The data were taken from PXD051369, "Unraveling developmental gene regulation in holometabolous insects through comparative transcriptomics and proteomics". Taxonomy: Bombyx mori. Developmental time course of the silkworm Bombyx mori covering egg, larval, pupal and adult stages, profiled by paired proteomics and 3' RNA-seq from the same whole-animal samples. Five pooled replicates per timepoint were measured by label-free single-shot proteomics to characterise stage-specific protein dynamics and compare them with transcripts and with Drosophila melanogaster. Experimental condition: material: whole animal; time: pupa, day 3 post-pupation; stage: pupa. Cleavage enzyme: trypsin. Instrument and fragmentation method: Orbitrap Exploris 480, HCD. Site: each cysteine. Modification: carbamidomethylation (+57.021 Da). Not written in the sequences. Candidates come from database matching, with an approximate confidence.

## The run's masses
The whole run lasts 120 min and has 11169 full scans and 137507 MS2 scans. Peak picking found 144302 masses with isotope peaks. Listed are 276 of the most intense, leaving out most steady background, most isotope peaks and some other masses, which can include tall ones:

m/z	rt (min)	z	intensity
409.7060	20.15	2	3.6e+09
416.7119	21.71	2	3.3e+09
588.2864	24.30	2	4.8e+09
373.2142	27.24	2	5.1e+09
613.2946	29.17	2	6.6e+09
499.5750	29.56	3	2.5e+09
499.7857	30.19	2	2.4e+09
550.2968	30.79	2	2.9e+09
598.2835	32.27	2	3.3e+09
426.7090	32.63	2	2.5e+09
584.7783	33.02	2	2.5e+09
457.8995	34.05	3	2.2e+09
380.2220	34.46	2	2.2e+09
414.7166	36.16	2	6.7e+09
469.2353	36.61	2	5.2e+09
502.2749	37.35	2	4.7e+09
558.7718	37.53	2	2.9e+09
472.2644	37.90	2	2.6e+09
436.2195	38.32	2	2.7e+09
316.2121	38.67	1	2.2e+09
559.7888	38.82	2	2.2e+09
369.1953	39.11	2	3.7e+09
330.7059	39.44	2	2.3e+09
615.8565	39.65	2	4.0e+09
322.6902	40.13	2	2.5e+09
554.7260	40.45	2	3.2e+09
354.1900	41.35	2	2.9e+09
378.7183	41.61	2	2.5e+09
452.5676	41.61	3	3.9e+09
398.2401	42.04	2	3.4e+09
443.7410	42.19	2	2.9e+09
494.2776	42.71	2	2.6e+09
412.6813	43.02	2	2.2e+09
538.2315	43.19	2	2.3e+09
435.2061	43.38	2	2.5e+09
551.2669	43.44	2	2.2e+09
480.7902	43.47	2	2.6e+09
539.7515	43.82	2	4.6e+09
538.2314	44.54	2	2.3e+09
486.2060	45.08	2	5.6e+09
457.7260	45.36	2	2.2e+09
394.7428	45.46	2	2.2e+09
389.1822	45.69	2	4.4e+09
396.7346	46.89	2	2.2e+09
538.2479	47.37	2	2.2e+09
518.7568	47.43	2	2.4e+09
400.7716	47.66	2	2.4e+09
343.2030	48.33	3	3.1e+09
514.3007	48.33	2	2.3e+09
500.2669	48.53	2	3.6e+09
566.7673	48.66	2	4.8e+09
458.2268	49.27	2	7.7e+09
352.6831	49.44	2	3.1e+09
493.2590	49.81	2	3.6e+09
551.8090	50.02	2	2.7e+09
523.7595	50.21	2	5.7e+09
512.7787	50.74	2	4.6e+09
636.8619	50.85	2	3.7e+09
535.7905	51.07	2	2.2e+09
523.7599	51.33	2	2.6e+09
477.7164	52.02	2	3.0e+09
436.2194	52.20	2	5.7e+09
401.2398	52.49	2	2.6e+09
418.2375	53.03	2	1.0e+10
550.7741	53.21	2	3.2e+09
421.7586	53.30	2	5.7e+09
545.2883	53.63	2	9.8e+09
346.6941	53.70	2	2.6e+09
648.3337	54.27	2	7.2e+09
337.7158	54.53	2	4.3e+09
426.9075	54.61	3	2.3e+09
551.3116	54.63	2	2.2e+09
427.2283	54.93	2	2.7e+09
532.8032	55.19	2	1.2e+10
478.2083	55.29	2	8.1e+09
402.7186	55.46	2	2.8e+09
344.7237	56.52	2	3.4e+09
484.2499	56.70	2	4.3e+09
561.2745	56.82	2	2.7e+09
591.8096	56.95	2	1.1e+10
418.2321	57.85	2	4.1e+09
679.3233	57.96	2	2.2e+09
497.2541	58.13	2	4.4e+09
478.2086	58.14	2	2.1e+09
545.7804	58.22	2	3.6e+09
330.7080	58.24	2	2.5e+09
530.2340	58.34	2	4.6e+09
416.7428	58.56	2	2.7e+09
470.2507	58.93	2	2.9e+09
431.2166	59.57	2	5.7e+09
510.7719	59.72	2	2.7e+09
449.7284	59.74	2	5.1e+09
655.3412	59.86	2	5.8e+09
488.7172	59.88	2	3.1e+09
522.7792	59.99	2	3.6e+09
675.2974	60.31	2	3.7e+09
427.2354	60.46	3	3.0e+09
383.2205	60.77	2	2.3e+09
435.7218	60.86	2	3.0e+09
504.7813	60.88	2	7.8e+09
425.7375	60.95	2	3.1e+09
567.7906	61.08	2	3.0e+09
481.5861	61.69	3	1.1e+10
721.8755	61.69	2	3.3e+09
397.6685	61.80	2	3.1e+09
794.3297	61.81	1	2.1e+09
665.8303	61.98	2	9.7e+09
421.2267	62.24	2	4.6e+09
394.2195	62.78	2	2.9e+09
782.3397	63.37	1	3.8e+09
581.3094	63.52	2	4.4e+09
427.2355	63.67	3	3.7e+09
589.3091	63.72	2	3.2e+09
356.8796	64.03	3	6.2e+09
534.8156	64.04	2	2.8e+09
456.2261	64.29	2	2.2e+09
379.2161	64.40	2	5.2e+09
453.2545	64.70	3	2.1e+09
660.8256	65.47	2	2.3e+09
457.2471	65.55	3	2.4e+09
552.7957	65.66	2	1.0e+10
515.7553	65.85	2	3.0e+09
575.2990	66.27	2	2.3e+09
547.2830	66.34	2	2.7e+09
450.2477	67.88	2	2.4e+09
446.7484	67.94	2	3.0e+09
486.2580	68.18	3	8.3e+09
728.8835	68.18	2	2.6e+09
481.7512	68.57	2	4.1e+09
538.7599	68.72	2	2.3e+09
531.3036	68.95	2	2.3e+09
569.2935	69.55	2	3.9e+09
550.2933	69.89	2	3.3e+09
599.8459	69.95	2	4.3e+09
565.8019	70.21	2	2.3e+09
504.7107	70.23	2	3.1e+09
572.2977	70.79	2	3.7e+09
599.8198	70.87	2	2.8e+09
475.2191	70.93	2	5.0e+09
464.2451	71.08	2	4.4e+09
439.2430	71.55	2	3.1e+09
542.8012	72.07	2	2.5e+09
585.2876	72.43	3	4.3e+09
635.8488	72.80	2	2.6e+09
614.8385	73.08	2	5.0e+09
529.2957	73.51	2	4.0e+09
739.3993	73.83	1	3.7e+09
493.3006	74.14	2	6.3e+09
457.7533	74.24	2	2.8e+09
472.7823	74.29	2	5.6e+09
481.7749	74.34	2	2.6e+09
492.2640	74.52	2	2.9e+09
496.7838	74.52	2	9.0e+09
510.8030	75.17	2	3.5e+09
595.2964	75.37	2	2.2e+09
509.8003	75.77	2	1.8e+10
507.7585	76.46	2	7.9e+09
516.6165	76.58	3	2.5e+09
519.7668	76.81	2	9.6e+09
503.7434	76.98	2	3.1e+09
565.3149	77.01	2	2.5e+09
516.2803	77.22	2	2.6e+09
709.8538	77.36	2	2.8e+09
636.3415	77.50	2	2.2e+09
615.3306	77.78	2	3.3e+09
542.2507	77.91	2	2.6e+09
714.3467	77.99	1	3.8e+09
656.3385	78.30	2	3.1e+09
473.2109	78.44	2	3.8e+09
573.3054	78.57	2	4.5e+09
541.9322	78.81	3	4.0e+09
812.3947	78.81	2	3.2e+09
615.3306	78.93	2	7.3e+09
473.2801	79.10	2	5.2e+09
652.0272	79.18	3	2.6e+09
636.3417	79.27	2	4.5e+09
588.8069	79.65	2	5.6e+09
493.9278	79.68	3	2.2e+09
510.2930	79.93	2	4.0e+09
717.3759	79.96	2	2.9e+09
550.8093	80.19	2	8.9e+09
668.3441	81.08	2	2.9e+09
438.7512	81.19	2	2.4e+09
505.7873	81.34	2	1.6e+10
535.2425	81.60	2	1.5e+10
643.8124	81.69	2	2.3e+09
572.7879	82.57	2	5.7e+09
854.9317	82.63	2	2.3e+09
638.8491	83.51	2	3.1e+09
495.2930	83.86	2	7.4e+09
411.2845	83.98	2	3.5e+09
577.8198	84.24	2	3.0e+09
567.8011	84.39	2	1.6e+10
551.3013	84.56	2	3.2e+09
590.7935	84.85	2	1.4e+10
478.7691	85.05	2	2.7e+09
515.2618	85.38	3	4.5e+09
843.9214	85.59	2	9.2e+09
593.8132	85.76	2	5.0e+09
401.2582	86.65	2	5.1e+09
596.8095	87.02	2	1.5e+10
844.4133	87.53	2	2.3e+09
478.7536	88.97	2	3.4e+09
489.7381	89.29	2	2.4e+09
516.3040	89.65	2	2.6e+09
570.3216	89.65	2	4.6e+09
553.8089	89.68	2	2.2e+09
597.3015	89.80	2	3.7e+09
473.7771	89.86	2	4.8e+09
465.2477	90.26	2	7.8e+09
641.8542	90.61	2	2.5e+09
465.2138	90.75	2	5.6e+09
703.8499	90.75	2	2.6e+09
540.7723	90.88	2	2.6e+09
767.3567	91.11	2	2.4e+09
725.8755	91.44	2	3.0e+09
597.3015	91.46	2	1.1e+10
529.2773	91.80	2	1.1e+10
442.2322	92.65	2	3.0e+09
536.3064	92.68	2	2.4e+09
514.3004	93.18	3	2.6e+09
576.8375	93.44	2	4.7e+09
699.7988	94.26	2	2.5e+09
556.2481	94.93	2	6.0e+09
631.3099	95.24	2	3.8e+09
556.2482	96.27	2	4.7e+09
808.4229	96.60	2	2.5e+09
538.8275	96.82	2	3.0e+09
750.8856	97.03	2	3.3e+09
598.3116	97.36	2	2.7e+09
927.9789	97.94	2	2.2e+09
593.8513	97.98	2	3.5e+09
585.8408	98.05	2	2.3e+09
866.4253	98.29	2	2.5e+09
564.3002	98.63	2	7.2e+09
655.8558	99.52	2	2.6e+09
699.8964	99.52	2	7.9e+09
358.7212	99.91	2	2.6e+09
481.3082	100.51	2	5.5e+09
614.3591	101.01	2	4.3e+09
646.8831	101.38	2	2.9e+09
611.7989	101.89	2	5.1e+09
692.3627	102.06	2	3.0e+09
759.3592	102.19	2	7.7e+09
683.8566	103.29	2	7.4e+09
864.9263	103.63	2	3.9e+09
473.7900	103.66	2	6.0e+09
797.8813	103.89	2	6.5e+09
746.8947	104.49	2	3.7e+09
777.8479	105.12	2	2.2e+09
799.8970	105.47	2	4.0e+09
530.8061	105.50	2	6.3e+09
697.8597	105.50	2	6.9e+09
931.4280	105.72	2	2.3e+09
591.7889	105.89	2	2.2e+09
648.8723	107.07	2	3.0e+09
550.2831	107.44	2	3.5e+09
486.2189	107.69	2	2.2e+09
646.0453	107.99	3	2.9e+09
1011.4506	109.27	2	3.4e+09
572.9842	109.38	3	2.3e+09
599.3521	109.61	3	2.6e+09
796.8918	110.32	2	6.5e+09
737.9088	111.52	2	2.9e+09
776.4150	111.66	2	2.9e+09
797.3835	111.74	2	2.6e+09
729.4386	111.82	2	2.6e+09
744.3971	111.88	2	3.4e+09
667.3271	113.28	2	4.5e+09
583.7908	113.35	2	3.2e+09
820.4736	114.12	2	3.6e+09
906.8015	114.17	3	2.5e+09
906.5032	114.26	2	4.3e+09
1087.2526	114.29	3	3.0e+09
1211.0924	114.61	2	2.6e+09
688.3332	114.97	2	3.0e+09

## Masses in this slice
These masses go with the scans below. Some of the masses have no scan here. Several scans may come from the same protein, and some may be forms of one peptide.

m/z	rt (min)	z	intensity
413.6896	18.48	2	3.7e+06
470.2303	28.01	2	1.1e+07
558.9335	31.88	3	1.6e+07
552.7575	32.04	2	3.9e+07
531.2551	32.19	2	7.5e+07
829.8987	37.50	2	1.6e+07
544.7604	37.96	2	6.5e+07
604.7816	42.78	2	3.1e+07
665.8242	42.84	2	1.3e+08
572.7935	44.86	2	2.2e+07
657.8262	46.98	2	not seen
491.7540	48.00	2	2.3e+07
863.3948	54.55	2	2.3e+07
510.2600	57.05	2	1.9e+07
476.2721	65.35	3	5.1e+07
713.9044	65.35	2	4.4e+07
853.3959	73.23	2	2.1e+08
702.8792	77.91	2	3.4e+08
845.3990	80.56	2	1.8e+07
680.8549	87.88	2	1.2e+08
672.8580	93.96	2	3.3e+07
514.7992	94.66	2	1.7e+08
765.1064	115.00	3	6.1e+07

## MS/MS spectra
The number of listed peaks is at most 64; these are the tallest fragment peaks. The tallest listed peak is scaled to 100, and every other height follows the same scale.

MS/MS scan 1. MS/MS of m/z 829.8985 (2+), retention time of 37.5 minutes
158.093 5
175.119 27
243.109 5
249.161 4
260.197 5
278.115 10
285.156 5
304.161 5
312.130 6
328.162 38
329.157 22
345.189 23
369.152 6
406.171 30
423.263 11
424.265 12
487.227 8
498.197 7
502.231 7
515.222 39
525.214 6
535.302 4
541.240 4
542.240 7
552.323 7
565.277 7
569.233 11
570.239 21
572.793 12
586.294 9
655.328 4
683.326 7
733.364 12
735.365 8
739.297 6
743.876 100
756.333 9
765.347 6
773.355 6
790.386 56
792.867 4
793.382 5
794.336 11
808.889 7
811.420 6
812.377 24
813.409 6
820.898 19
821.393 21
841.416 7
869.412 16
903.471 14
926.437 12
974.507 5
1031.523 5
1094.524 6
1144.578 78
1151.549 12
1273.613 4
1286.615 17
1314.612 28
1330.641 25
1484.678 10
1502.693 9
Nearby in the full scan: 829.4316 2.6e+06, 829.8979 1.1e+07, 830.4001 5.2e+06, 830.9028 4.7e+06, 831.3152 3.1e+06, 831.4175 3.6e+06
Match: GDRGEP(ox)GAIGPAGYP(ox)GR [75%]; none of these [25%]
From: Collagen IV NC1 domain-containing protein (A0A8R2LTC3), if the peptide is right
Explained peaks:
* 158.09 = y1-NH3
* 175.12 = y1
* 312.13 = b3-NH3
* 328.16 = y3-NH3
* 329.16 = b3
* 345.19 = y3
* 369.15 = b4-NH3
* 487.23 = a5
* 498.20 = b5-NH3
* 502.23 = internal PAGYP(ox)
* 515.22 = b5
* 565.28 = y5
* 572.79 = y12²⁺
* 733.36 = y7
* 735.37 = y15-NH3²⁺
* 739.30 = b8-NH3
* 743.88 = y15²⁺
* 756.33 = b8
* 773.36 = y8-NH3
* 790.39 = y8
* 820.90 = parent-H2O²⁺
* 821.39 = parent-NH3²⁺
* 841.42 = a9
* 869.41 = b9
* 903.47 = y9
* 926.44 = b10
* 974.51 = y10
* 1031.52 = y11
* 1094.52 = b12
* 1144.58 = y12
* 1151.55 = b13
* 1273.61 = y13
* 1286.62 = a14
* 1314.61 = b14
* 1330.64 = y14
* 1484.68 = b16

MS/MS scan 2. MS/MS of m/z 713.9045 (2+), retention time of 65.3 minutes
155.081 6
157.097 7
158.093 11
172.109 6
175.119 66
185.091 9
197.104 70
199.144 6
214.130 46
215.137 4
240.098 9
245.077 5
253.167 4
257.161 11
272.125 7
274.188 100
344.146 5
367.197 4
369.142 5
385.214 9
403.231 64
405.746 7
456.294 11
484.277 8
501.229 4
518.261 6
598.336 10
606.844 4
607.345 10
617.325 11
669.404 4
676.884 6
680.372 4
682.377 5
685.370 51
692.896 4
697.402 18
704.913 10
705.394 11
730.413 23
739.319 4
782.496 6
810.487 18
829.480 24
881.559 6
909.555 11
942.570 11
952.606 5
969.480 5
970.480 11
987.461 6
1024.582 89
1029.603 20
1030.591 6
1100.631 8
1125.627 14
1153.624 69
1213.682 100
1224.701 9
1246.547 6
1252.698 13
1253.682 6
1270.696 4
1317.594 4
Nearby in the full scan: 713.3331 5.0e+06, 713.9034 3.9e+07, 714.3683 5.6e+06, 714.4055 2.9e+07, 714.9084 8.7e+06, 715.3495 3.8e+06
Match: GRP(ox)ASLVIVDEVR [90%]
From: Collagen IV NC1 domain-containing protein (A0A8R2LTC3)
Explained peaks:
* 157.10 = internal P(ox)A-CO
* 158.09 = y1-NH3
* 175.12 = y1
* 185.09 = internal P(ox)A
* 197.10 = b2-NH3
* 214.13 = b2
* 245.08 = internal DE
* 257.16 = y2-NH3
* 272.13 = internal P(ox)AS
* 274.19 = y2
* 344.15 = internal VDE
* 403.23 = y3
* 405.75 = b8²⁺
* 484.28 = internal P(ox)ASLV
* 501.23 = y4-NH3
* 518.26 = y4
* 598.34 = b6
* 607.35 = y11²⁺
* 617.33 = y5
* 669.40 = a7
* 676.88 = y12-NH3²⁺
* 680.37 = b7-NH3
* 697.40 = b7
* 705.39 = parent-NH3²⁺
* 730.41 = y6
* 782.50 = a8
* 810.49 = b8
* 829.48 = y7
* 881.56 = a9
* 909.56 = b9
* 942.57 = y8
* 1024.58 = b10
* 1029.60 = y9
* 1100.63 = y10
* 1125.63 = a11
* 1153.62 = b11
* 1213.68 = y11
* 1224.70 = a12
* 1252.70 = b12

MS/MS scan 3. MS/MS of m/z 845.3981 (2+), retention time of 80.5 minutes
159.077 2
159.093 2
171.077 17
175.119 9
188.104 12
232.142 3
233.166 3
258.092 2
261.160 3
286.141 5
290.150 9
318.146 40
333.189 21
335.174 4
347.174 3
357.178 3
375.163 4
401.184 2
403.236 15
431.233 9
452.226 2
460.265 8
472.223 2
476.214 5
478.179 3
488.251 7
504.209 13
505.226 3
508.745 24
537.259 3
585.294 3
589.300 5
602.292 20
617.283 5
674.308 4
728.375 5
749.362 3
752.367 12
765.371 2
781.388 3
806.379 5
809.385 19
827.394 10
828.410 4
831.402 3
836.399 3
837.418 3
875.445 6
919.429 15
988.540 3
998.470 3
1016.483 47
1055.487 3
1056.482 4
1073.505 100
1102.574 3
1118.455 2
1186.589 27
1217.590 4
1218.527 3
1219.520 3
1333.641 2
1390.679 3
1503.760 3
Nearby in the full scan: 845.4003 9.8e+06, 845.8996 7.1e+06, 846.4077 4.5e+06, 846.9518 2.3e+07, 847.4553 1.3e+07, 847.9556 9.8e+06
Match: GEP(ox)GFIGPP(ox)GFPGDTGR [75%]; none of these [25%]
From: Collagen IV NC1 domain-containing protein (A0A8R2LTC3), if the peptide is right
Explained peaks:
* 159.08 = a2
* 171.08 = internal P(ox)G
* 175.12 = y1
* 232.14 = y2
* 233.17 = internal FI-CO
* 261.16 = internal FI
* 318.15 = internal P(ox)GF
* 333.19 = y3
* 431.23 = internal P(ox)GFI
* 472.22 = internal P(ox)GFPG
* 476.21 = a5
* 488.25 = internal P(ox)GFIG
* 504.21 = b5
* 508.75 = y10²⁺
* 537.26 = y11²⁺
* 602.29 = y6
* 674.31 = b7
* 749.36 = y7
* 752.37 = y15²⁺
* 806.38 = y8
* 836.40 = parent-H2O²⁺
* 919.43 = y9
* 998.47 = y10-H2O
* 1016.48 = y10
* 1055.49 = y11-H2O
* 1056.48 = y11-NH3
* 1073.51 = y11
* 1186.59 = y12
* 1333.64 = y13
* 1390.68 = y14

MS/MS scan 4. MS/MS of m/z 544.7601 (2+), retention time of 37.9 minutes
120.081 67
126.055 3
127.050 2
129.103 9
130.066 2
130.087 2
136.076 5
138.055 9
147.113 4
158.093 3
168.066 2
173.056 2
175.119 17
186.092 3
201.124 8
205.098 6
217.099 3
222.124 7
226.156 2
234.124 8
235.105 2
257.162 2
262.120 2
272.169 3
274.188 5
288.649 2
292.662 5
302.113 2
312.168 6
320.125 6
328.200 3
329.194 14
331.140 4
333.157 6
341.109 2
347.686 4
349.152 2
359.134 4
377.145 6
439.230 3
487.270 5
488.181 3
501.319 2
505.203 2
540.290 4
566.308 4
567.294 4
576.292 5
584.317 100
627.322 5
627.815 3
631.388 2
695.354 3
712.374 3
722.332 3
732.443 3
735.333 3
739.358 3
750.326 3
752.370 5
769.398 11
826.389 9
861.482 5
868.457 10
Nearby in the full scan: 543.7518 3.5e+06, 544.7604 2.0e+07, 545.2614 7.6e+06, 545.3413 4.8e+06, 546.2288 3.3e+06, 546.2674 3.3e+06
Match: GDFGQPGTPGR [99%]
From: Collagen IV NC1 domain-containing protein (A0A8R2LTC3)
Explained peaks:
* 120.08 = Imm-F
* 158.09 = y1-NH3
* 173.06 = b2
* 175.12 = y1
* 205.10 = internal FG
* 292.66 = y6²⁺
* 302.11 = b3-H2O
* 312.17 = y3-NH3
* 320.13 = b3
* 329.19 = y3
* 333.16 = internal FGQ
* 347.69 = y7-H2O²⁺
* 349.15 = a4
* 359.13 = b4-H2O
* 377.15 = b4
* 488.18 = b5-NH3
* 505.20 = b5
* 566.31 = y6-H2O
* 567.29 = y6-NH3
* 584.32 = y6
* 695.35 = y7-NH3
* 712.37 = y7
* 752.37 = y8-NH3
* 769.40 = y8

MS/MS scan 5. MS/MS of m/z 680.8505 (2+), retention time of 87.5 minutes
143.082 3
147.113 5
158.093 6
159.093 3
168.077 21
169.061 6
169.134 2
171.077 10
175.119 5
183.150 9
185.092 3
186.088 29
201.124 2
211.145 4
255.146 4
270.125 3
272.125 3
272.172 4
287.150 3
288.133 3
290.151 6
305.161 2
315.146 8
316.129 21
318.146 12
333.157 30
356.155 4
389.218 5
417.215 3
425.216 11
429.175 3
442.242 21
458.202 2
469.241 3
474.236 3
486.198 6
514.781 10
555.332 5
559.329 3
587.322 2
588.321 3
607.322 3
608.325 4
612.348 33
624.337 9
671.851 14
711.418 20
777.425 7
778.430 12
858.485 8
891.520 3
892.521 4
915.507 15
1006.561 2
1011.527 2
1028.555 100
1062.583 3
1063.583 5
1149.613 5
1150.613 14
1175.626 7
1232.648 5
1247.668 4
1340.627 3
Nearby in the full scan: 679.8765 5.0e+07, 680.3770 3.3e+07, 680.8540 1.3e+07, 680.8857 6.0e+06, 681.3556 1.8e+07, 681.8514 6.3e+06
Match: QGFP(ox)GFVGLP(ox)GPR [40%]; none of these [60%]
From: Collagen IV NC1 domain-containing protein (A0A8R2LTC3), if the peptide is right
Explained peaks:
* 143.08 = internal P(ox)G-CO
* 158.09 = a2
* 168.08 = b2-H2O
* 169.06 = b2-NH3
* 171.08 = internal P(ox)G
* 175.12 = y1
* 186.09 = b2
* 255.15 = y2-NH3
* 272.17 = y2
* 305.16 = a3
* 315.15 = b3-H2O
* 316.13 = b3-NH3
* 318.15 = internal GFP(ox)
* 333.16 = b3
* 417.22 = internal P(ox)GFV
* 425.22 = y4-NH3
* 429.18 = b4-NH3
* 442.24 = y4
* 474.24 = internal P(ox)GFVG
* 486.20 = b5-NH3
* 514.78 = y10²⁺
* 555.33 = y5
* 587.32 = internal P(ox)GFVGL
* 588.32 = y11²⁺
* 612.35 = y6
* 671.85 = parent-H2O²⁺
* 711.42 = y7
* 858.49 = y8
* 915.51 = y9
* 1011.53 = y10-NH3
* 1028.56 = y10
* 1175.63 = y11
* 1232.65 = y12

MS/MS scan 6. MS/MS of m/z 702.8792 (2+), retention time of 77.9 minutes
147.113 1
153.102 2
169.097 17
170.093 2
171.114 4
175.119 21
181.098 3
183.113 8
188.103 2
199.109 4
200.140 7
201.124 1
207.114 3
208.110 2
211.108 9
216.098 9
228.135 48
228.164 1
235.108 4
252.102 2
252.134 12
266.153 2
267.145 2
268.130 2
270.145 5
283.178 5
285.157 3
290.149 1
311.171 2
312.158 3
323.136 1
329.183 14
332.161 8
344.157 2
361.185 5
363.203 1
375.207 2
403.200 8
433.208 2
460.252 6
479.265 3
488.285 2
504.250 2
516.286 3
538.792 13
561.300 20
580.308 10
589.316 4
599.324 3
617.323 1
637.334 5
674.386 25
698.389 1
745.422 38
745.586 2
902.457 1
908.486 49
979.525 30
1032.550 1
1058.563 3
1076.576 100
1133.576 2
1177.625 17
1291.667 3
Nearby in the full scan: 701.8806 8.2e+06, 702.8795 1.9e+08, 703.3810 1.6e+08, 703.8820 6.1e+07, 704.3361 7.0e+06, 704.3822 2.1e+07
Match: LNTPAYALTVADR [99%]
From: Collagen IV NC1 domain-containing protein (A0A8R2LTC3)
Explained peaks:
* 169.10 = internal PA
* 171.11 = internal VA
* 175.12 = y1
* 181.10 = internal TP-H2O
* 183.11 = internal TV-H2O
* 188.10 = internal NT-CO
* 199.11 = internal TP
* 200.14 = a2
* 201.12 = internal TV
* 207.11 = internal AY-CO
* 211.11 = b2-NH3
* 216.10 = internal NT
* 228.14 = b2
* 235.11 = internal AY
* 252.13 = internal TPA-H2O
* 270.15 = internal TPA
* 290.15 = y2
* 311.17 = b3-H2O
* 312.16 = b3-NH3
* 329.18 = b3
* 332.16 = internal PAY
* 344.16 = y3-NH3
* 361.19 = y3
* 403.20 = internal PAYA
* 433.21 = internal TPAY
* 460.25 = y4
* 479.27 = b5-H2O
* 516.29 = internal PAYAL
* 538.79 = y10²⁺
* 561.30 = y5
* 580.31 = y11-H2O²⁺
* 589.32 = y11²⁺
* 637.33 = y12-H2O²⁺
* 674.39 = y6
* 745.42 = y7
* 908.49 = y8
* 979.53 = y9
* 1058.56 = y10-H2O
* 1076.58 = y10
* 1177.63 = y11
* 1291.67 = y12

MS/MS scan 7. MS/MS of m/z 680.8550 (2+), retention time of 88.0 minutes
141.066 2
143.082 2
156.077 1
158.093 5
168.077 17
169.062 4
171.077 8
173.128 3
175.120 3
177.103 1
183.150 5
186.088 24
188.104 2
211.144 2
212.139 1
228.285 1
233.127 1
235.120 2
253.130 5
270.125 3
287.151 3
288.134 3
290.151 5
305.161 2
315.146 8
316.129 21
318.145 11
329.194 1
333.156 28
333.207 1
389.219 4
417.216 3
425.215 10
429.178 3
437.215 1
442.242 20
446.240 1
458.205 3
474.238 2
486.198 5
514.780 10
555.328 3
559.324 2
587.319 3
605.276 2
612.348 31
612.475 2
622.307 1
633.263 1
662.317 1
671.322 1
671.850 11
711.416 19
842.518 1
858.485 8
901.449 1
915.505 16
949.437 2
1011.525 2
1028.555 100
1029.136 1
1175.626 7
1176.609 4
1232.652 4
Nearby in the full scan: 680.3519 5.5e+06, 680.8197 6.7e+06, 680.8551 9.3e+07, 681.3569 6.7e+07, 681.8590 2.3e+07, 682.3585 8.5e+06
Match: QGFP(ox)GFVGLP(ox)GPR [90%]
From: Collagen IV NC1 domain-containing protein (A0A8R2LTC3)
Explained peaks:
* 143.08 = internal P(ox)G-CO
* 158.09 = a2
* 168.08 = b2-H2O
* 169.06 = b2-NH3
* 171.08 = internal P(ox)G
* 175.12 = y1
* 186.09 = b2
* 305.16 = a3
* 315.15 = b3-H2O
* 316.13 = b3-NH3
* 318.15 = internal GFP(ox)
* 329.19 = y3
* 333.16 = b3
* 417.22 = internal P(ox)GFV
* 425.22 = y4-NH3
* 429.18 = b4-NH3
* 442.24 = y4
* 474.24 = internal P(ox)GFVG
* 486.20 = b5-NH3
* 514.78 = y10²⁺
* 555.33 = y5
* 587.32 = internal P(ox)GFVGL
* 612.35 = y6
* 633.26 = b6-NH3
* 671.85 = parent-H2O²⁺
* 711.42 = y7
* 858.49 = y8
* 915.51 = y9
* 1011.53 = y10-NH3
* 1028.56 = y10
* 1175.63 = y11
* 1232.65 = y12

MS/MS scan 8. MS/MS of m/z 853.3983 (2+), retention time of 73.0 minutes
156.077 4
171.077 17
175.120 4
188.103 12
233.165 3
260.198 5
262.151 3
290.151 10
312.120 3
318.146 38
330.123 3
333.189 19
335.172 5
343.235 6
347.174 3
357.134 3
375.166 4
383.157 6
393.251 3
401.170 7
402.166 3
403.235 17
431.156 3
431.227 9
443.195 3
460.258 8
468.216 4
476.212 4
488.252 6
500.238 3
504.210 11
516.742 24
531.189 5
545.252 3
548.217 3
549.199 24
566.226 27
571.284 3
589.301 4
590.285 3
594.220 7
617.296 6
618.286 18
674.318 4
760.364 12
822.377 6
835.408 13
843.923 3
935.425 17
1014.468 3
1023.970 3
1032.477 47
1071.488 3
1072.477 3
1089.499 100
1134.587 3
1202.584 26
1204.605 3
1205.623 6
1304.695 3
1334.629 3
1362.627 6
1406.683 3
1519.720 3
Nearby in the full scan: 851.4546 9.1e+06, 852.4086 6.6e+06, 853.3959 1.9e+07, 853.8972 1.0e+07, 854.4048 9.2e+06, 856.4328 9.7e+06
Match: GEP(ox)GFIGPP(ox)GFP(ox)GDTGR [75%]; none of these [25%]
From: Collagen IV NC1 domain-containing protein (A0A8R2LTC3), if the peptide is right
Explained peaks:
* 171.08 = internal P(ox)G
* 175.12 = y1
* 318.15 = internal P(ox)GF
* 333.19 = y3
* 375.17 = internal GFP(ox)G
* 431.23 = internal P(ox)GFI
* 468.22 = y9²⁺
* 476.21 = a5
* 488.25 = internal P(ox)GFIG
* 504.21 = b5
* 516.74 = y10²⁺
* 545.25 = y11²⁺
* 589.30 = a6
* 617.30 = b6
* 618.29 = y6
* 674.32 = b7
* 760.36 = y15²⁺
* 822.38 = y8
* 935.43 = y9
* 1014.47 = y10-H2O
* 1032.48 = y10
* 1071.49 = y11-H2O
* 1072.48 = y11-NH3
* 1089.50 = y11
* 1202.58 = y12
* 1406.68 = y14
* 1519.72 = y15

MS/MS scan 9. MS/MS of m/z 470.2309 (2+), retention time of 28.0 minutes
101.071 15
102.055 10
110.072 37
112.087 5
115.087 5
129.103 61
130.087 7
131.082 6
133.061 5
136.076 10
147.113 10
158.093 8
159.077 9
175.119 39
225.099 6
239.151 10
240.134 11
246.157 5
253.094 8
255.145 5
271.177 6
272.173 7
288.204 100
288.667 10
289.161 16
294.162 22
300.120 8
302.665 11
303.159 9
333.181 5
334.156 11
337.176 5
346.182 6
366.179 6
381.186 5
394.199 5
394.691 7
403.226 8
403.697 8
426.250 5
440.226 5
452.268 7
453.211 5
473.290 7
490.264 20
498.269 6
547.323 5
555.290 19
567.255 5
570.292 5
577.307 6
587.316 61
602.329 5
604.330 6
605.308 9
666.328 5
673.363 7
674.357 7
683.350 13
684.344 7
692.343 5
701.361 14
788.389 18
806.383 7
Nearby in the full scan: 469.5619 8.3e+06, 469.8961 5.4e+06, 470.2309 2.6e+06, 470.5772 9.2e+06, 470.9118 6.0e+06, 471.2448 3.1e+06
Match: unidentified

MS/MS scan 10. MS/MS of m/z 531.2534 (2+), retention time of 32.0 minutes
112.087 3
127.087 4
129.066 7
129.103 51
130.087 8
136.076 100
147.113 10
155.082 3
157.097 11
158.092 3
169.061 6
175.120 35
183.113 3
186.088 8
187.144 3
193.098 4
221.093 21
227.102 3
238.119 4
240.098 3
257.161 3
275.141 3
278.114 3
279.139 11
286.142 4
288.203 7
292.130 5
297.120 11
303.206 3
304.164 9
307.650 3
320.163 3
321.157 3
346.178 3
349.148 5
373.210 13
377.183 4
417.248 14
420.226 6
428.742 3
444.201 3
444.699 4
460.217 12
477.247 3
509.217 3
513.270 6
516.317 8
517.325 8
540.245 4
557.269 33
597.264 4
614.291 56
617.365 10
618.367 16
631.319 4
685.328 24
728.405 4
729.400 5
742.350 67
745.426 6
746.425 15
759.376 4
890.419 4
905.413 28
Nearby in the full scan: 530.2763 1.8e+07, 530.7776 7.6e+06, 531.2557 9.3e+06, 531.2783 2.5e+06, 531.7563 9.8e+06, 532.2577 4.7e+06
Match: GVYGAGPP(ox)GDR [70%]; none of these [30%]
From: Collagen IV NC1 domain-containing protein (A0A8R2LTC3), if the peptide is right
Explained peaks:
* 112.09 = Imm-R-NH3
* 127.09 = internal GP-CO
* 129.07 = internal GA
* 129.10 = a2
* 136.08 = Imm-Y
* 155.08 = internal GP
* 157.10 = b2
* 158.09 = y1-NH3
* 175.12 = y1
* 186.09 = internal GAG
* 193.10 = internal YG-CO
* 221.09 = internal YG
* 279.14 = y5²⁺
* 292.13 = internal YGA
* 307.65 = y6²⁺
* 320.16 = b3
* 377.18 = b4
* 444.20 = y9-H2O²⁺
* 444.70 = y9-NH3²⁺
* 460.22 = y4
* 540.25 = y5-NH3
* 557.27 = y5
* 597.26 = y6-NH3
* 614.29 = y6
* 685.33 = y7
* 742.35 = y8
* 905.41 = y9

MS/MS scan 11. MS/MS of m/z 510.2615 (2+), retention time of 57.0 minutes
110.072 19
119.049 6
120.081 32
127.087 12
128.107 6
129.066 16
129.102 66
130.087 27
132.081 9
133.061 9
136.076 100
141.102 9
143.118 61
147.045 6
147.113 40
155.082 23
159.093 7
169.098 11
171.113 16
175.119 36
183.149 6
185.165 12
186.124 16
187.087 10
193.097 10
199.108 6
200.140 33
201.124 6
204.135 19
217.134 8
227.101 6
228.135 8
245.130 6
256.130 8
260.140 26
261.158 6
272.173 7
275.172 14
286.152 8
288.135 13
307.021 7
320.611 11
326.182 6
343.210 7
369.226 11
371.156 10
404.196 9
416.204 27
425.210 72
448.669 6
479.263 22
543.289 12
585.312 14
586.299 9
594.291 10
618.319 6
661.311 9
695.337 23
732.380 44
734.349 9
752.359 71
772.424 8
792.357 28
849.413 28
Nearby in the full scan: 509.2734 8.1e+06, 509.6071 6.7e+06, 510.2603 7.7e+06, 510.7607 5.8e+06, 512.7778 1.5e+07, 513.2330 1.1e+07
Match: GLPGTDGFAGK [99%]
From: Collagen IV NC1 domain-containing protein (A0A8R2LTC3)
Explained peaks:
* 120.08 = Imm-F
* 129.10 = y1-H2O
* 130.09 = y1-NH3
* 143.12 = a2
* 147.11 = y1
* 171.11 = b2
* 186.12 = y2-H2O
* 204.14 = y2
* 256.13 = internal PGT
* 275.17 = y3
* 371.16 = internal PGTD
* 416.20 = y9-H2O²⁺
* 425.21 = y9²⁺
* 479.26 = y5
* 594.29 = y6
* 695.34 = y7
* 734.35 = y8-H2O
* 752.36 = y8
* 849.41 = y9

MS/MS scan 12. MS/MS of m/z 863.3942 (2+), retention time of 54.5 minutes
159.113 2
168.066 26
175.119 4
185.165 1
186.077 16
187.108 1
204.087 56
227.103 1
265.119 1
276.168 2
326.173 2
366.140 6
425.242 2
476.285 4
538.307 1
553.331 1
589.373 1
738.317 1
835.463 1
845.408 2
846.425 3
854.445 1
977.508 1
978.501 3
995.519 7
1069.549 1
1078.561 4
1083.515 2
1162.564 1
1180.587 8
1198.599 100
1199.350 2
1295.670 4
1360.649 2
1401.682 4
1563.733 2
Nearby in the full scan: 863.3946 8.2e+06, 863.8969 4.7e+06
Match: EYN(HexNAc2Hex2)ISITR [90%]
From: Collagen IV NC1 domain-containing protein (A0A8R2LTC3)
Explained peaks:
* 168.07 = oxonium HexNAc-2H2O
* 175.12 = y1
* 186.08 = oxonium HexNAc-H2O
* 204.09 = oxonium HexNAc
* 265.12 = a2
* 276.17 = y2
* 366.14 = oxonium HexHexNAc
* 476.29 = y4
* 589.37 = y5
* 995.52 = Y0
* 1198.60 = Y1
* 1401.68 = Y2
* 1563.73 = Y3

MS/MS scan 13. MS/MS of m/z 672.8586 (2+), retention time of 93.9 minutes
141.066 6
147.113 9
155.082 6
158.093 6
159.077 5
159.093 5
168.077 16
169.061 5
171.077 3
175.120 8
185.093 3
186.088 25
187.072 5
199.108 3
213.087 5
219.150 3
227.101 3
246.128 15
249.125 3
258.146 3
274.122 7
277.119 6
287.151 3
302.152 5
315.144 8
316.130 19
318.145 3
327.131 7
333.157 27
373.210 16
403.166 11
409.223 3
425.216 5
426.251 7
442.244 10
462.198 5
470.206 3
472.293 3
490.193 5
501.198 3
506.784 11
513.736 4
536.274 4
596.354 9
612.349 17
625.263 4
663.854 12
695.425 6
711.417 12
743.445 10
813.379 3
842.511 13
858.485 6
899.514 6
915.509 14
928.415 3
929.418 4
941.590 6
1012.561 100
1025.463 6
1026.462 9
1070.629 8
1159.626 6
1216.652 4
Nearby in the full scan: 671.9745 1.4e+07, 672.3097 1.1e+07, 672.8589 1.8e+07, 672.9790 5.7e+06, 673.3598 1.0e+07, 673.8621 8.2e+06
Against scan 7, this peptide measures about 15.99 Da lighter. Recurring here: that scan's b2, b3, y1, y4, y6, y7, y8 and y9. Shifted by that mass, divided by the ion's charge: scan 7's y10 to 1012.56, y10²⁺ to 506.78, y11 to 1159.63, y12 to 1216.65.
Match: QGFPGFVGLP(ox)GPR [65%]; none of these [35%]
From: Collagen IV NC1 domain-containing protein (A0A8R2LTC3), if the peptide is right
Explained peaks:
* 155.08 = internal PG
* 158.09 = a2
* 168.08 = b2-H2O
* 169.06 = b2-NH3
* 171.08 = internal P(ox)G
* 175.12 = y1
* 186.09 = b2
* 302.15 = internal GFP
* 315.14 = b3-H2O
* 316.13 = b3-NH3
* 333.16 = b3
* 425.22 = y4-NH3
* 442.24 = y4
* 470.21 = b5-NH3
* 506.78 = y10²⁺
* 612.35 = y6
* 663.85 = parent-H2O²⁺
* 711.42 = y7
* 858.49 = y8
* 915.51 = y9
* 1012.56 = y10
* 1159.63 = y11
* 1216.65 = y12

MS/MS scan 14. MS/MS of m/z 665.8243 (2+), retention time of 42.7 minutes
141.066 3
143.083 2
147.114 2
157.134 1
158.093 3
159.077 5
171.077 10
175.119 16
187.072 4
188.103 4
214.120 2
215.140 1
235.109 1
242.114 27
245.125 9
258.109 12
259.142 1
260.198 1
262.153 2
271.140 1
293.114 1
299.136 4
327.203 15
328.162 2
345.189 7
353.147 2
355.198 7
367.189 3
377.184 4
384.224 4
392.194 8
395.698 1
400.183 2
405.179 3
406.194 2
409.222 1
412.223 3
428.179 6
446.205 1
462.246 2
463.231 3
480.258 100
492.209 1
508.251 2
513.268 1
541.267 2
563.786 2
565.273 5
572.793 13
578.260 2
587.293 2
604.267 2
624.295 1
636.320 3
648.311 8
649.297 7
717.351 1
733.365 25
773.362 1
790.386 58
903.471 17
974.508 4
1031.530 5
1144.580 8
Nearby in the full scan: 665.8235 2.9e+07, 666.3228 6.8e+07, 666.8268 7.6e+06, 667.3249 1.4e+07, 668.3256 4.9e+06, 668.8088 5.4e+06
Match: GEP(ox)GAIGPAGYP(ox)GR [75%]; none of these [25%]
From: Collagen IV NC1 domain-containing protein (A0A8R2LTC3), if the peptide is right
Explained peaks:
* 143.08 = internal P(ox)G-CO
* 158.09 = y1-NH3
* 159.08 = a2
* 171.08 = internal P(ox)G
* 175.12 = y1
* 187.07 = b2
* 242.11 = internal P(ox)GA
* 328.16 = y3-NH3
* 345.19 = y3
* 355.20 = internal P(ox)GAI
* 367.19 = y7²⁺
* 395.70 = y8²⁺
* 400.18 = a5
* 405.18 = internal AGYP(ox)
* 412.22 = internal P(ox)GAIG
* 428.18 = b5
* 508.25 = y4
* 513.27 = a6
* 541.27 = b6
* 565.27 = y5
* 572.79 = y12²⁺
* 733.37 = y7
* 773.36 = y8-NH3
* 790.39 = y8
* 903.47 = y9
* 974.51 = y10
* 1031.53 = y11
* 1144.58 = y12

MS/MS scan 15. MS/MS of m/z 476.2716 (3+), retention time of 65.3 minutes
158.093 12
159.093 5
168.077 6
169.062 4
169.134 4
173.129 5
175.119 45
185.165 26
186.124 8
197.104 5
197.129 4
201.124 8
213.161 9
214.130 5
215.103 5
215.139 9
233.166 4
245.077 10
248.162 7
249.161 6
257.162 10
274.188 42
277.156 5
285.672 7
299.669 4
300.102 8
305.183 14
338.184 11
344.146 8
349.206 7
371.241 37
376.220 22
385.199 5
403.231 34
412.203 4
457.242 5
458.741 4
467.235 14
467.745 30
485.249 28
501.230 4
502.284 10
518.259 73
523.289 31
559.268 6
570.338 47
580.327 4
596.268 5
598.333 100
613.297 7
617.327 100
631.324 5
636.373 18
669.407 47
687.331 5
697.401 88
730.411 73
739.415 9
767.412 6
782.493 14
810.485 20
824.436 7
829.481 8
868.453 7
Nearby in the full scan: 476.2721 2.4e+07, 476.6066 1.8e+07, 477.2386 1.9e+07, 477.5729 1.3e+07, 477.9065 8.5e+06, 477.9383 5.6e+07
Same neutral mass as scan 2, in a different charge state and at about the same time. Recurring here: scan 2's b8, y1, y2, y3, y4, y5, y6 and y7.
Match: GRP(ox)ASLVIVDEVR [70%]; none of these [30%]
From: Collagen IV NC1 domain-containing protein (A0A8R2LTC3), if the peptide is right
Explained peaks:
* 158.09 = y1-NH3
* 173.13 = internal SL-CO
* 175.12 = y1
* 185.17 = internal LV-CO
* 197.10 = b2-NH3
* 201.12 = internal SL
* 213.16 = internal LV
* 214.13 = b2
* 215.10 = internal VD
* 245.08 = internal DE
* 257.16 = y2-NH3
* 274.19 = y2
* 299.67 = b6²⁺
* 344.15 = internal VDE
* 349.21 = b7²⁺
* 403.23 = y3
* 467.24 = b5-H2O
* 485.25 = b5
* 501.23 = y4-NH3
* 518.26 = y4
* 570.34 = a6
* 580.33 = b6-H2O
* 598.33 = b6
* 617.33 = y5
* 669.41 = a7
* 697.40 = b7
* 730.41 = y6
* 782.49 = a8
* 810.49 = b8
* 829.48 = y7

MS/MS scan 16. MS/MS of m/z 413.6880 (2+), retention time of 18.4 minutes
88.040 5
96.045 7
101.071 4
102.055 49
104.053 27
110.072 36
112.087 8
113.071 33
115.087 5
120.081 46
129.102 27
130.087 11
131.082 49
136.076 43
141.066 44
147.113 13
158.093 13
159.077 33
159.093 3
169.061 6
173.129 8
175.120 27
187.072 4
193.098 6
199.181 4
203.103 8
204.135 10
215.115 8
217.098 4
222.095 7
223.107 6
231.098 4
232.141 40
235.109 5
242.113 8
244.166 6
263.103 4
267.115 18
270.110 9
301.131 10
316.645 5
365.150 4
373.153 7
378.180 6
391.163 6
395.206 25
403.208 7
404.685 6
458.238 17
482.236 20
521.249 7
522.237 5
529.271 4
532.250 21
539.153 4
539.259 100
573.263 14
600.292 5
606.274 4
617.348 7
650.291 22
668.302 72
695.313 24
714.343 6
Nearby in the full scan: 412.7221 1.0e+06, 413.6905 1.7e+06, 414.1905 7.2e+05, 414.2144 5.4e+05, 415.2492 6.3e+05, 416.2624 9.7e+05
Match: GTEGSYGR [98%]
From: Collagen IV NC1 domain-containing protein (A0A8R2LTC3)
Explained peaks:
* 102.06 = Imm-E
* 112.09 = Imm-R-NH3
* 131.08 = a2
* 136.08 = Imm-Y
* 141.07 = b2-H2O
* 158.09 = y1-NH3
* 159.08 = b2
* 169.06 = internal EG-H2O
* 175.12 = y1
* 187.07 = internal EG
* 203.10 = internal TE-CO
* 215.12 = y2-NH3
* 231.10 = internal TE
* 232.14 = y2
* 270.11 = b3-H2O
* 378.18 = y3-NH3
* 395.21 = y3
* 404.69 = parent-H2O²⁺
* 482.24 = y4
* 521.25 = y5-H2O
* 522.24 = y5-NH3
* 539.26 = y5
* 650.29 = y6-H2O
* 668.30 = y6

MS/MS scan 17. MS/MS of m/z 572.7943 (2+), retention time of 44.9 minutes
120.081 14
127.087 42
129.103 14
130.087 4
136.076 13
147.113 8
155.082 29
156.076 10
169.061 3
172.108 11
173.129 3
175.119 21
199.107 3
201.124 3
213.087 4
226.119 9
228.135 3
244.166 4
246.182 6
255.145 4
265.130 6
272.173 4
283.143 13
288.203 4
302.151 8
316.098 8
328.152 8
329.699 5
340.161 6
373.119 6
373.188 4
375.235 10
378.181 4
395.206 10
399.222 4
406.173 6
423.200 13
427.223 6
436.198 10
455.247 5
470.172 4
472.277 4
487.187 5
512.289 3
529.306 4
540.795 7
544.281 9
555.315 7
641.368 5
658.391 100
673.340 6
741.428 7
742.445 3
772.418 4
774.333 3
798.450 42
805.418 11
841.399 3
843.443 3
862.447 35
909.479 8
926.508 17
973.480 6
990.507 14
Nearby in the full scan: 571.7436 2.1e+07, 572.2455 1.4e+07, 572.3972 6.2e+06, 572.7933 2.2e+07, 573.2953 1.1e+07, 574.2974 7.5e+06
Match: GPQGM(ox)P(ox)GLSIR [70%]; none of these [30%]
From: Collagen IV NC1 domain-containing protein (A0A8R2LTC3), if the peptide is right
Explained peaks:
* 127.09 = a2
* 155.08 = b2
* 173.13 = internal LS-CO
* 175.12 = y1
* 201.12 = internal LS
* 226.12 = internal PQ
* 255.15 = a3
* 265.13 = b3-H2O
* 283.14 = b3
* 288.20 = y2
* 329.70 = y6²⁺
* 340.16 = b4
* 375.24 = y3
* 423.20 = b5-CH4SO
* 470.17 = b5-NH3
* 540.80 = parent-CH4SO²⁺
* 544.28 = y10²⁺
* 641.37 = y6-NH3
* 658.39 = y6
* 741.43 = y7-CH4SO
* 798.45 = y8-CH4SO
* 805.42 = y7
* 862.45 = y8
* 926.51 = y9-CH4SO
* 973.48 = y9-NH3
* 990.51 = y9

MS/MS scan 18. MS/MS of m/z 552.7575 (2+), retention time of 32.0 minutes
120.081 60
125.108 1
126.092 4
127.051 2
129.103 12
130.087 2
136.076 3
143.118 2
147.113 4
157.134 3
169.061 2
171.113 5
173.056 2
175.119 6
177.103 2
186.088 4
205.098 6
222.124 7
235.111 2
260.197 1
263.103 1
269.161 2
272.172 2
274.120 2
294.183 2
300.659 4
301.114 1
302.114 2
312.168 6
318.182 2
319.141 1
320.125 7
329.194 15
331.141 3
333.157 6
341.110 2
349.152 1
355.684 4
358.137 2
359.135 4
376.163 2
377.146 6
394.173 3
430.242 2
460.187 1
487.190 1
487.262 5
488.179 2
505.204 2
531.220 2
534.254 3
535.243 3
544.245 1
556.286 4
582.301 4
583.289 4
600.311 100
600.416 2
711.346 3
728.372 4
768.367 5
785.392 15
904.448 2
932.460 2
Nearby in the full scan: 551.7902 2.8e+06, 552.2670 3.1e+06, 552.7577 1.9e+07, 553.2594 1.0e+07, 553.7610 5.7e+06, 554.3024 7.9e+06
Compared with scan 4, this peptide measures about 15.99 Da heavier. Recurring here: that scan's b2, b3, b4, b5, y1 and y3. Shifted by that mass, divided by the ion's charge: scan 4's y6 to 600.31, y6²⁺ to 300.66, y7 to 728.37, y8 to 785.39.
Match: GDFGQP(ox)GTPGR [90%]
From: Collagen IV NC1 domain-containing protein (A0A8R2LTC3)
Explained peaks:
* 120.08 = Imm-F
* 173.06 = b2
* 175.12 = y1
* 177.10 = internal FG-CO
* 186.09 = internal GQ
* 205.10 = internal FG
* 263.10 = internal DF
* 300.66 = y6²⁺
* 302.11 = b3-H2O
* 312.17 = y3-NH3
* 320.13 = b3
* 329.19 = y3
* 333.16 = internal FGQ
* 349.15 = a4
* 355.68 = y7-H2O²⁺
* 359.14 = b4-H2O
* 377.15 = b4
* 430.24 = y4
* 487.19 = b5-H2O
* 487.26 = y5
* 488.18 = b5-NH3
* 505.20 = b5
* 544.25 = parent-NH3²⁺
* 582.30 = y6-H2O
* 583.29 = y6-NH3
* 600.31 = y6
* 711.35 = y7-NH3
* 728.37 = y7
* 768.37 = y8-NH3
* 785.39 = y8
* 932.46 = y9

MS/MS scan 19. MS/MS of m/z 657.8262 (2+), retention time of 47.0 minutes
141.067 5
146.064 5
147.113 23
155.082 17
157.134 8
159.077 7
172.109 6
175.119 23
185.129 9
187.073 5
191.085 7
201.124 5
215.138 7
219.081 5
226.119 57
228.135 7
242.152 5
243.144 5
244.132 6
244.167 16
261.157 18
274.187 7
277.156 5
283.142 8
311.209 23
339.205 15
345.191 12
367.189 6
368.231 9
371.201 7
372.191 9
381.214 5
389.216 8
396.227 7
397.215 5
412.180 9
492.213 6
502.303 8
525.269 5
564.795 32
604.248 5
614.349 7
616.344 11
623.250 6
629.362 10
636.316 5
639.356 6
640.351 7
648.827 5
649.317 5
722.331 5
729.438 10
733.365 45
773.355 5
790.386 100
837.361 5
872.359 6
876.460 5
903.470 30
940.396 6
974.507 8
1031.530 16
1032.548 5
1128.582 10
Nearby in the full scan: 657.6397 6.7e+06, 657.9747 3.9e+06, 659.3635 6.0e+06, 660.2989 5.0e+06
Match: GEPGAIGPAGYP(ox)GR [75%]; none of these [25%]
From: Collagen IV NC1 domain-containing protein (A0A8R2LTC3), if the peptide is right
Explained peaks:
* 155.08 = internal PG
* 157.13 = internal AI-CO
* 159.08 = a2
* 175.12 = y1
* 185.13 = internal AI
* 187.07 = b2
* 226.12 = internal PGA
* 242.15 = internal GAI
* 283.14 = internal GPAG
* 339.21 = internal PGAI
* 345.19 = y3
* 367.19 = y7²⁺
* 396.23 = internal PGAIG
* 412.18 = b5
* 525.27 = b6
* 564.80 = y12²⁺
* 636.32 = y6
* 648.83 = parent-H2O²⁺
* 649.32 = parent-NH3²⁺
* 733.37 = y7
* 773.36 = y8-NH3
* 790.39 = y8
* 903.47 = y9
* 974.51 = y10
* 1031.53 = y11
* 1128.58 = y12

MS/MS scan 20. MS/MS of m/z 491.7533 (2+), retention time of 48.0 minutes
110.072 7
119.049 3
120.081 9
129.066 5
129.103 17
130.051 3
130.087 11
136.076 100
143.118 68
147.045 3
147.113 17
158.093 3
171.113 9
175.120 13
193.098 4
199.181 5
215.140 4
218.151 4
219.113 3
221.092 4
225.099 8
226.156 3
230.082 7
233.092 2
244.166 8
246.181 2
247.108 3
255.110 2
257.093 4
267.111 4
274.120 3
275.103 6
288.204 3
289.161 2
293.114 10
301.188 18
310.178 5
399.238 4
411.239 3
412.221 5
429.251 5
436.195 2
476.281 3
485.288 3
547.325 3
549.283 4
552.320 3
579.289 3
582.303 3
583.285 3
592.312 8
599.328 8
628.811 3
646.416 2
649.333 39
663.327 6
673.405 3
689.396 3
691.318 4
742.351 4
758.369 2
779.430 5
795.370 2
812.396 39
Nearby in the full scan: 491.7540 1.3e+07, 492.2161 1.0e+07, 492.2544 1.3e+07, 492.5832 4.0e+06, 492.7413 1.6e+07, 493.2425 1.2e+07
Match: GIYGYQGPK [99%]
From: Collagen IV NC1 domain-containing protein (A0A8R2LTC3)
Explained peaks:
* 129.10 = y1-H2O
* 130.09 = y1-NH3
* 136.08 = Imm-Y
* 143.12 = a2
* 147.11 = y1
* 171.11 = b2
* 193.10 = internal YG-CO
* 221.09 = internal YG
* 226.16 = y2-H2O
* 244.17 = y2
* 301.19 = y3
* 411.24 = y4-H2O
* 412.22 = y4-NH3
* 429.25 = y4
* 592.31 = y5
* 649.33 = y6
* 795.37 = y7-NH3
* 812.40 = y7

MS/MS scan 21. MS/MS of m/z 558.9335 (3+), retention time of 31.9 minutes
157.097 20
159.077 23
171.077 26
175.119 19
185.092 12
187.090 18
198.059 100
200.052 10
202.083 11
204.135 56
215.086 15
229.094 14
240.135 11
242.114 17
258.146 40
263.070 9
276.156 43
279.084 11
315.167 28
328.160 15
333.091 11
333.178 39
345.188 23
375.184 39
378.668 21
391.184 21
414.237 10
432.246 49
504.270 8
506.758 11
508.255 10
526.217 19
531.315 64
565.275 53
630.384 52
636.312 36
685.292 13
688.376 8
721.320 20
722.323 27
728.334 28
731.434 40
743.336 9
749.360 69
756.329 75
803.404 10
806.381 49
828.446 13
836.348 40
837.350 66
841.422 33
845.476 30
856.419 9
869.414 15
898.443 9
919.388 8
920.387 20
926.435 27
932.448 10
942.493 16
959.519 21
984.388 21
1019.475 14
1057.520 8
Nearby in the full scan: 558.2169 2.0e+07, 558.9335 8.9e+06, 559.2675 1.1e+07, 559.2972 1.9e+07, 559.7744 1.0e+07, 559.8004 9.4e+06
Match: GDRGEP(ox)GAIGP(ox)AGYP(ox)GR [65%]; none of these [35%]
From: Collagen IV NC1 domain-containing protein (A0A8R2LTC3), if the peptide is right
Explained peaks:
* 175.12 = y1
* 242.11 = internal P(ox)GA
* 328.16 = y3-NH3
* 345.19 = y3
* 375.18 = y7²⁺
* 378.67 = b8²⁺
* 508.26 = y4
* 565.28 = y5
* 636.31 = y6
* 685.29 = b7
* 722.32 = b15²⁺
* 728.33 = a8
* 749.36 = y7
* 756.33 = b8
* 806.38 = y8
* 841.42 = a9
* 869.41 = b9
* 898.44 = a10
* 926.44 = b10

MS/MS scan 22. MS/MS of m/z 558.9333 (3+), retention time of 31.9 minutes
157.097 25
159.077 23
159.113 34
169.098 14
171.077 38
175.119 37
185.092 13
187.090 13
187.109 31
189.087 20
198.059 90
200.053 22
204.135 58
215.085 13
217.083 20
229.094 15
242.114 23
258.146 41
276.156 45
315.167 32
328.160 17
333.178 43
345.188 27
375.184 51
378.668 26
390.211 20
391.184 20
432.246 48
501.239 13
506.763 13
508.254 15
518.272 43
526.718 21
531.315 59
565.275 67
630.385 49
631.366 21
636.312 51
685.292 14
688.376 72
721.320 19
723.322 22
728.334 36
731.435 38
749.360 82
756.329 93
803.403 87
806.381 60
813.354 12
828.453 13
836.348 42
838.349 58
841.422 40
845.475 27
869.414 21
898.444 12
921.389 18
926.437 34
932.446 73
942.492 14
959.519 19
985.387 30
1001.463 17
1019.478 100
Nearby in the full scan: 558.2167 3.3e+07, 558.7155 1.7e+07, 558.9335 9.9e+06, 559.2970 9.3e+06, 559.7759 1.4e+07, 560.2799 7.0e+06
Match: GDRGEP(ox)GAIGP(ox)AGYP(ox)GR [65%]; none of these [35%]
From: Collagen IV NC1 domain-containing protein (A0A8R2LTC3), if the peptide is right
Explained peaks:
* 175.12 = y1
* 242.11 = internal P(ox)GA
* 328.16 = y3-NH3
* 345.19 = y3
* 375.18 = y7²⁺
* 378.67 = b8²⁺
* 508.25 = y4
* 565.28 = y5
* 636.31 = y6
* 685.29 = b7
* 728.33 = a8
* 749.36 = y7
* 756.33 = b8
* 806.38 = y8
* 841.42 = a9
* 869.41 = b9
* 898.44 = a10
* 926.44 = b10

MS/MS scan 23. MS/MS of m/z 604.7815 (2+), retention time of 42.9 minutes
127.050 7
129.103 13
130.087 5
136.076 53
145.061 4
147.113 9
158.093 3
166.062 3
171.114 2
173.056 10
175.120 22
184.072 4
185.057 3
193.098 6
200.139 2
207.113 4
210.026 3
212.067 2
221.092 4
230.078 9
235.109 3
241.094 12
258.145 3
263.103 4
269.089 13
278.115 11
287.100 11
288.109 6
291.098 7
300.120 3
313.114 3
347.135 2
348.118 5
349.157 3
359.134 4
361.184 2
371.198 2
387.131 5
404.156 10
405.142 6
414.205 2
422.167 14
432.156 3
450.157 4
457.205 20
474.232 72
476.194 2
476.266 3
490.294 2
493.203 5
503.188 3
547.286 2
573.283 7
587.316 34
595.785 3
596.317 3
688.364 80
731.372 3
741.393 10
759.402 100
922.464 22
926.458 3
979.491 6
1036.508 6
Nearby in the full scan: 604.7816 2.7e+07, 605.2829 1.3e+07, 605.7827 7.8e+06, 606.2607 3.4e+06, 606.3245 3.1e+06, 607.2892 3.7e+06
Match: GDGGYATLP(ox)GER [90%]
From: Collagen IV NC1 domain-containing protein (A0A8R2LTC3)
Explained peaks:
* 136.08 = Imm-Y
* 145.06 = a2
* 158.09 = y1-NH3
* 173.06 = b2
* 175.12 = y1
* 193.10 = internal GY-CO
* 207.11 = internal YA-CO
* 212.07 = b3-H2O
* 221.09 = internal GY
* 230.08 = b3
* 235.11 = internal YA
* 269.09 = b4-H2O
* 278.12 = internal GGY
* 287.10 = b4
* 300.12 = internal P(ox)GE
* 361.18 = y3
* 371.20 = y7-H2O²⁺
* 432.16 = b5-H2O
* 457.21 = y4-NH3
* 474.23 = y4
* 503.19 = b6-H2O
* 587.32 = y5
* 688.36 = y6
* 741.39 = y7-H2O
* 759.40 = y7
* 922.46 = y8
* 979.49 = y9
* 1036.51 = y10

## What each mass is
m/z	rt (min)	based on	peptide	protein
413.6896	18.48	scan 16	GTEGSYGR	Collagen IV NC1 domain-containing protein (A0A8R2LTC3)
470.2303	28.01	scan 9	unlabelled	-
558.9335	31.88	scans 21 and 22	GDRGEP(ox)GAIGP(ox)AGYP(ox)GR (uncertain)	Collagen IV NC1 domain-containing protein (A0A8R2LTC3), if the peptide is right
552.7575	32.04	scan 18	GDFGQP(ox)GTPGR	Collagen IV NC1 domain-containing protein (A0A8R2LTC3)
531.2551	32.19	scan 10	GVYGAGPP(ox)GDR (uncertain)	Collagen IV NC1 domain-containing protein (A0A8R2LTC3), if the peptide is right
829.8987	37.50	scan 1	GDRGEP(ox)GAIGPAGYP(ox)GR (uncertain)	Collagen IV NC1 domain-containing protein (A0A8R2LTC3), if the peptide is right
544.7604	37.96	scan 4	GDFGQPGTPGR	Collagen IV NC1 domain-containing protein (A0A8R2LTC3)
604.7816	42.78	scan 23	GDGGYATLP(ox)GER	Collagen IV NC1 domain-containing protein (A0A8R2LTC3)
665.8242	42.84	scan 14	GEP(ox)GAIGPAGYP(ox)GR (uncertain)	Collagen IV NC1 domain-containing protein (A0A8R2LTC3), if the peptide is right
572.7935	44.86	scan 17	GPQGM(ox)P(ox)GLSIR (uncertain)	Collagen IV NC1 domain-containing protein (A0A8R2LTC3), if the peptide is right
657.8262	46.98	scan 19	GEPGAIGPAGYP(ox)GR (uncertain)	Collagen IV NC1 domain-containing protein (A0A8R2LTC3), if the peptide is right
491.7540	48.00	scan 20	GIYGYQGPK	Collagen IV NC1 domain-containing protein (A0A8R2LTC3)
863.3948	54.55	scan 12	EYN(HexNAc2Hex2)ISITR	Collagen IV NC1 domain-containing protein (A0A8R2LTC3)
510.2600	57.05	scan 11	GLPGTDGFAGK	Collagen IV NC1 domain-containing protein (A0A8R2LTC3)
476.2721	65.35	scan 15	GRP(ox)ASLVIVDEVR (uncertain)	Collagen IV NC1 domain-containing protein (A0A8R2LTC3), if the peptide is right
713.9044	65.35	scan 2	GRP(ox)ASLVIVDEVR	Collagen IV NC1 domain-containing protein (A0A8R2LTC3)
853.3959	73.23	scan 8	GEP(ox)GFIGPP(ox)GFP(ox)GDTGR (uncertain)	Collagen IV NC1 domain-containing protein (A0A8R2LTC3), if the peptide is right
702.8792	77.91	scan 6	LNTPAYALTVADR	Collagen IV NC1 domain-containing protein (A0A8R2LTC3)
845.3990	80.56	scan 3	GEP(ox)GFIGPP(ox)GFPGDTGR (uncertain)	Collagen IV NC1 domain-containing protein (A0A8R2LTC3), if the peptide is right
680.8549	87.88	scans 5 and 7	QGFP(ox)GFVGLP(ox)GPR	Collagen IV NC1 domain-containing protein (A0A8R2LTC3)
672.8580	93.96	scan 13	QGFPGFVGLP(ox)GPR (uncertain)	Collagen IV NC1 domain-containing protein (A0A8R2LTC3), if the peptide is right
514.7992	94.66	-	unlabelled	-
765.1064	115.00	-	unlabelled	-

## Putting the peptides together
- Scans 2, 4, 6, 7, 11, 12, 16, 18, 20 and 23: 9 peptides of Collagen IV NC1 domain-containing protein (A0A8R2LTC3). These scans cover residues 94-101, 239-259, 565-577, 616-628, 665-675, 822-833, 1019-1027 and 1117-1127 of its 1806 residues. Scans 1, 3, 5, 8, 10, 13, 14, 15, 17, 19, 21 and 22 may belong here too.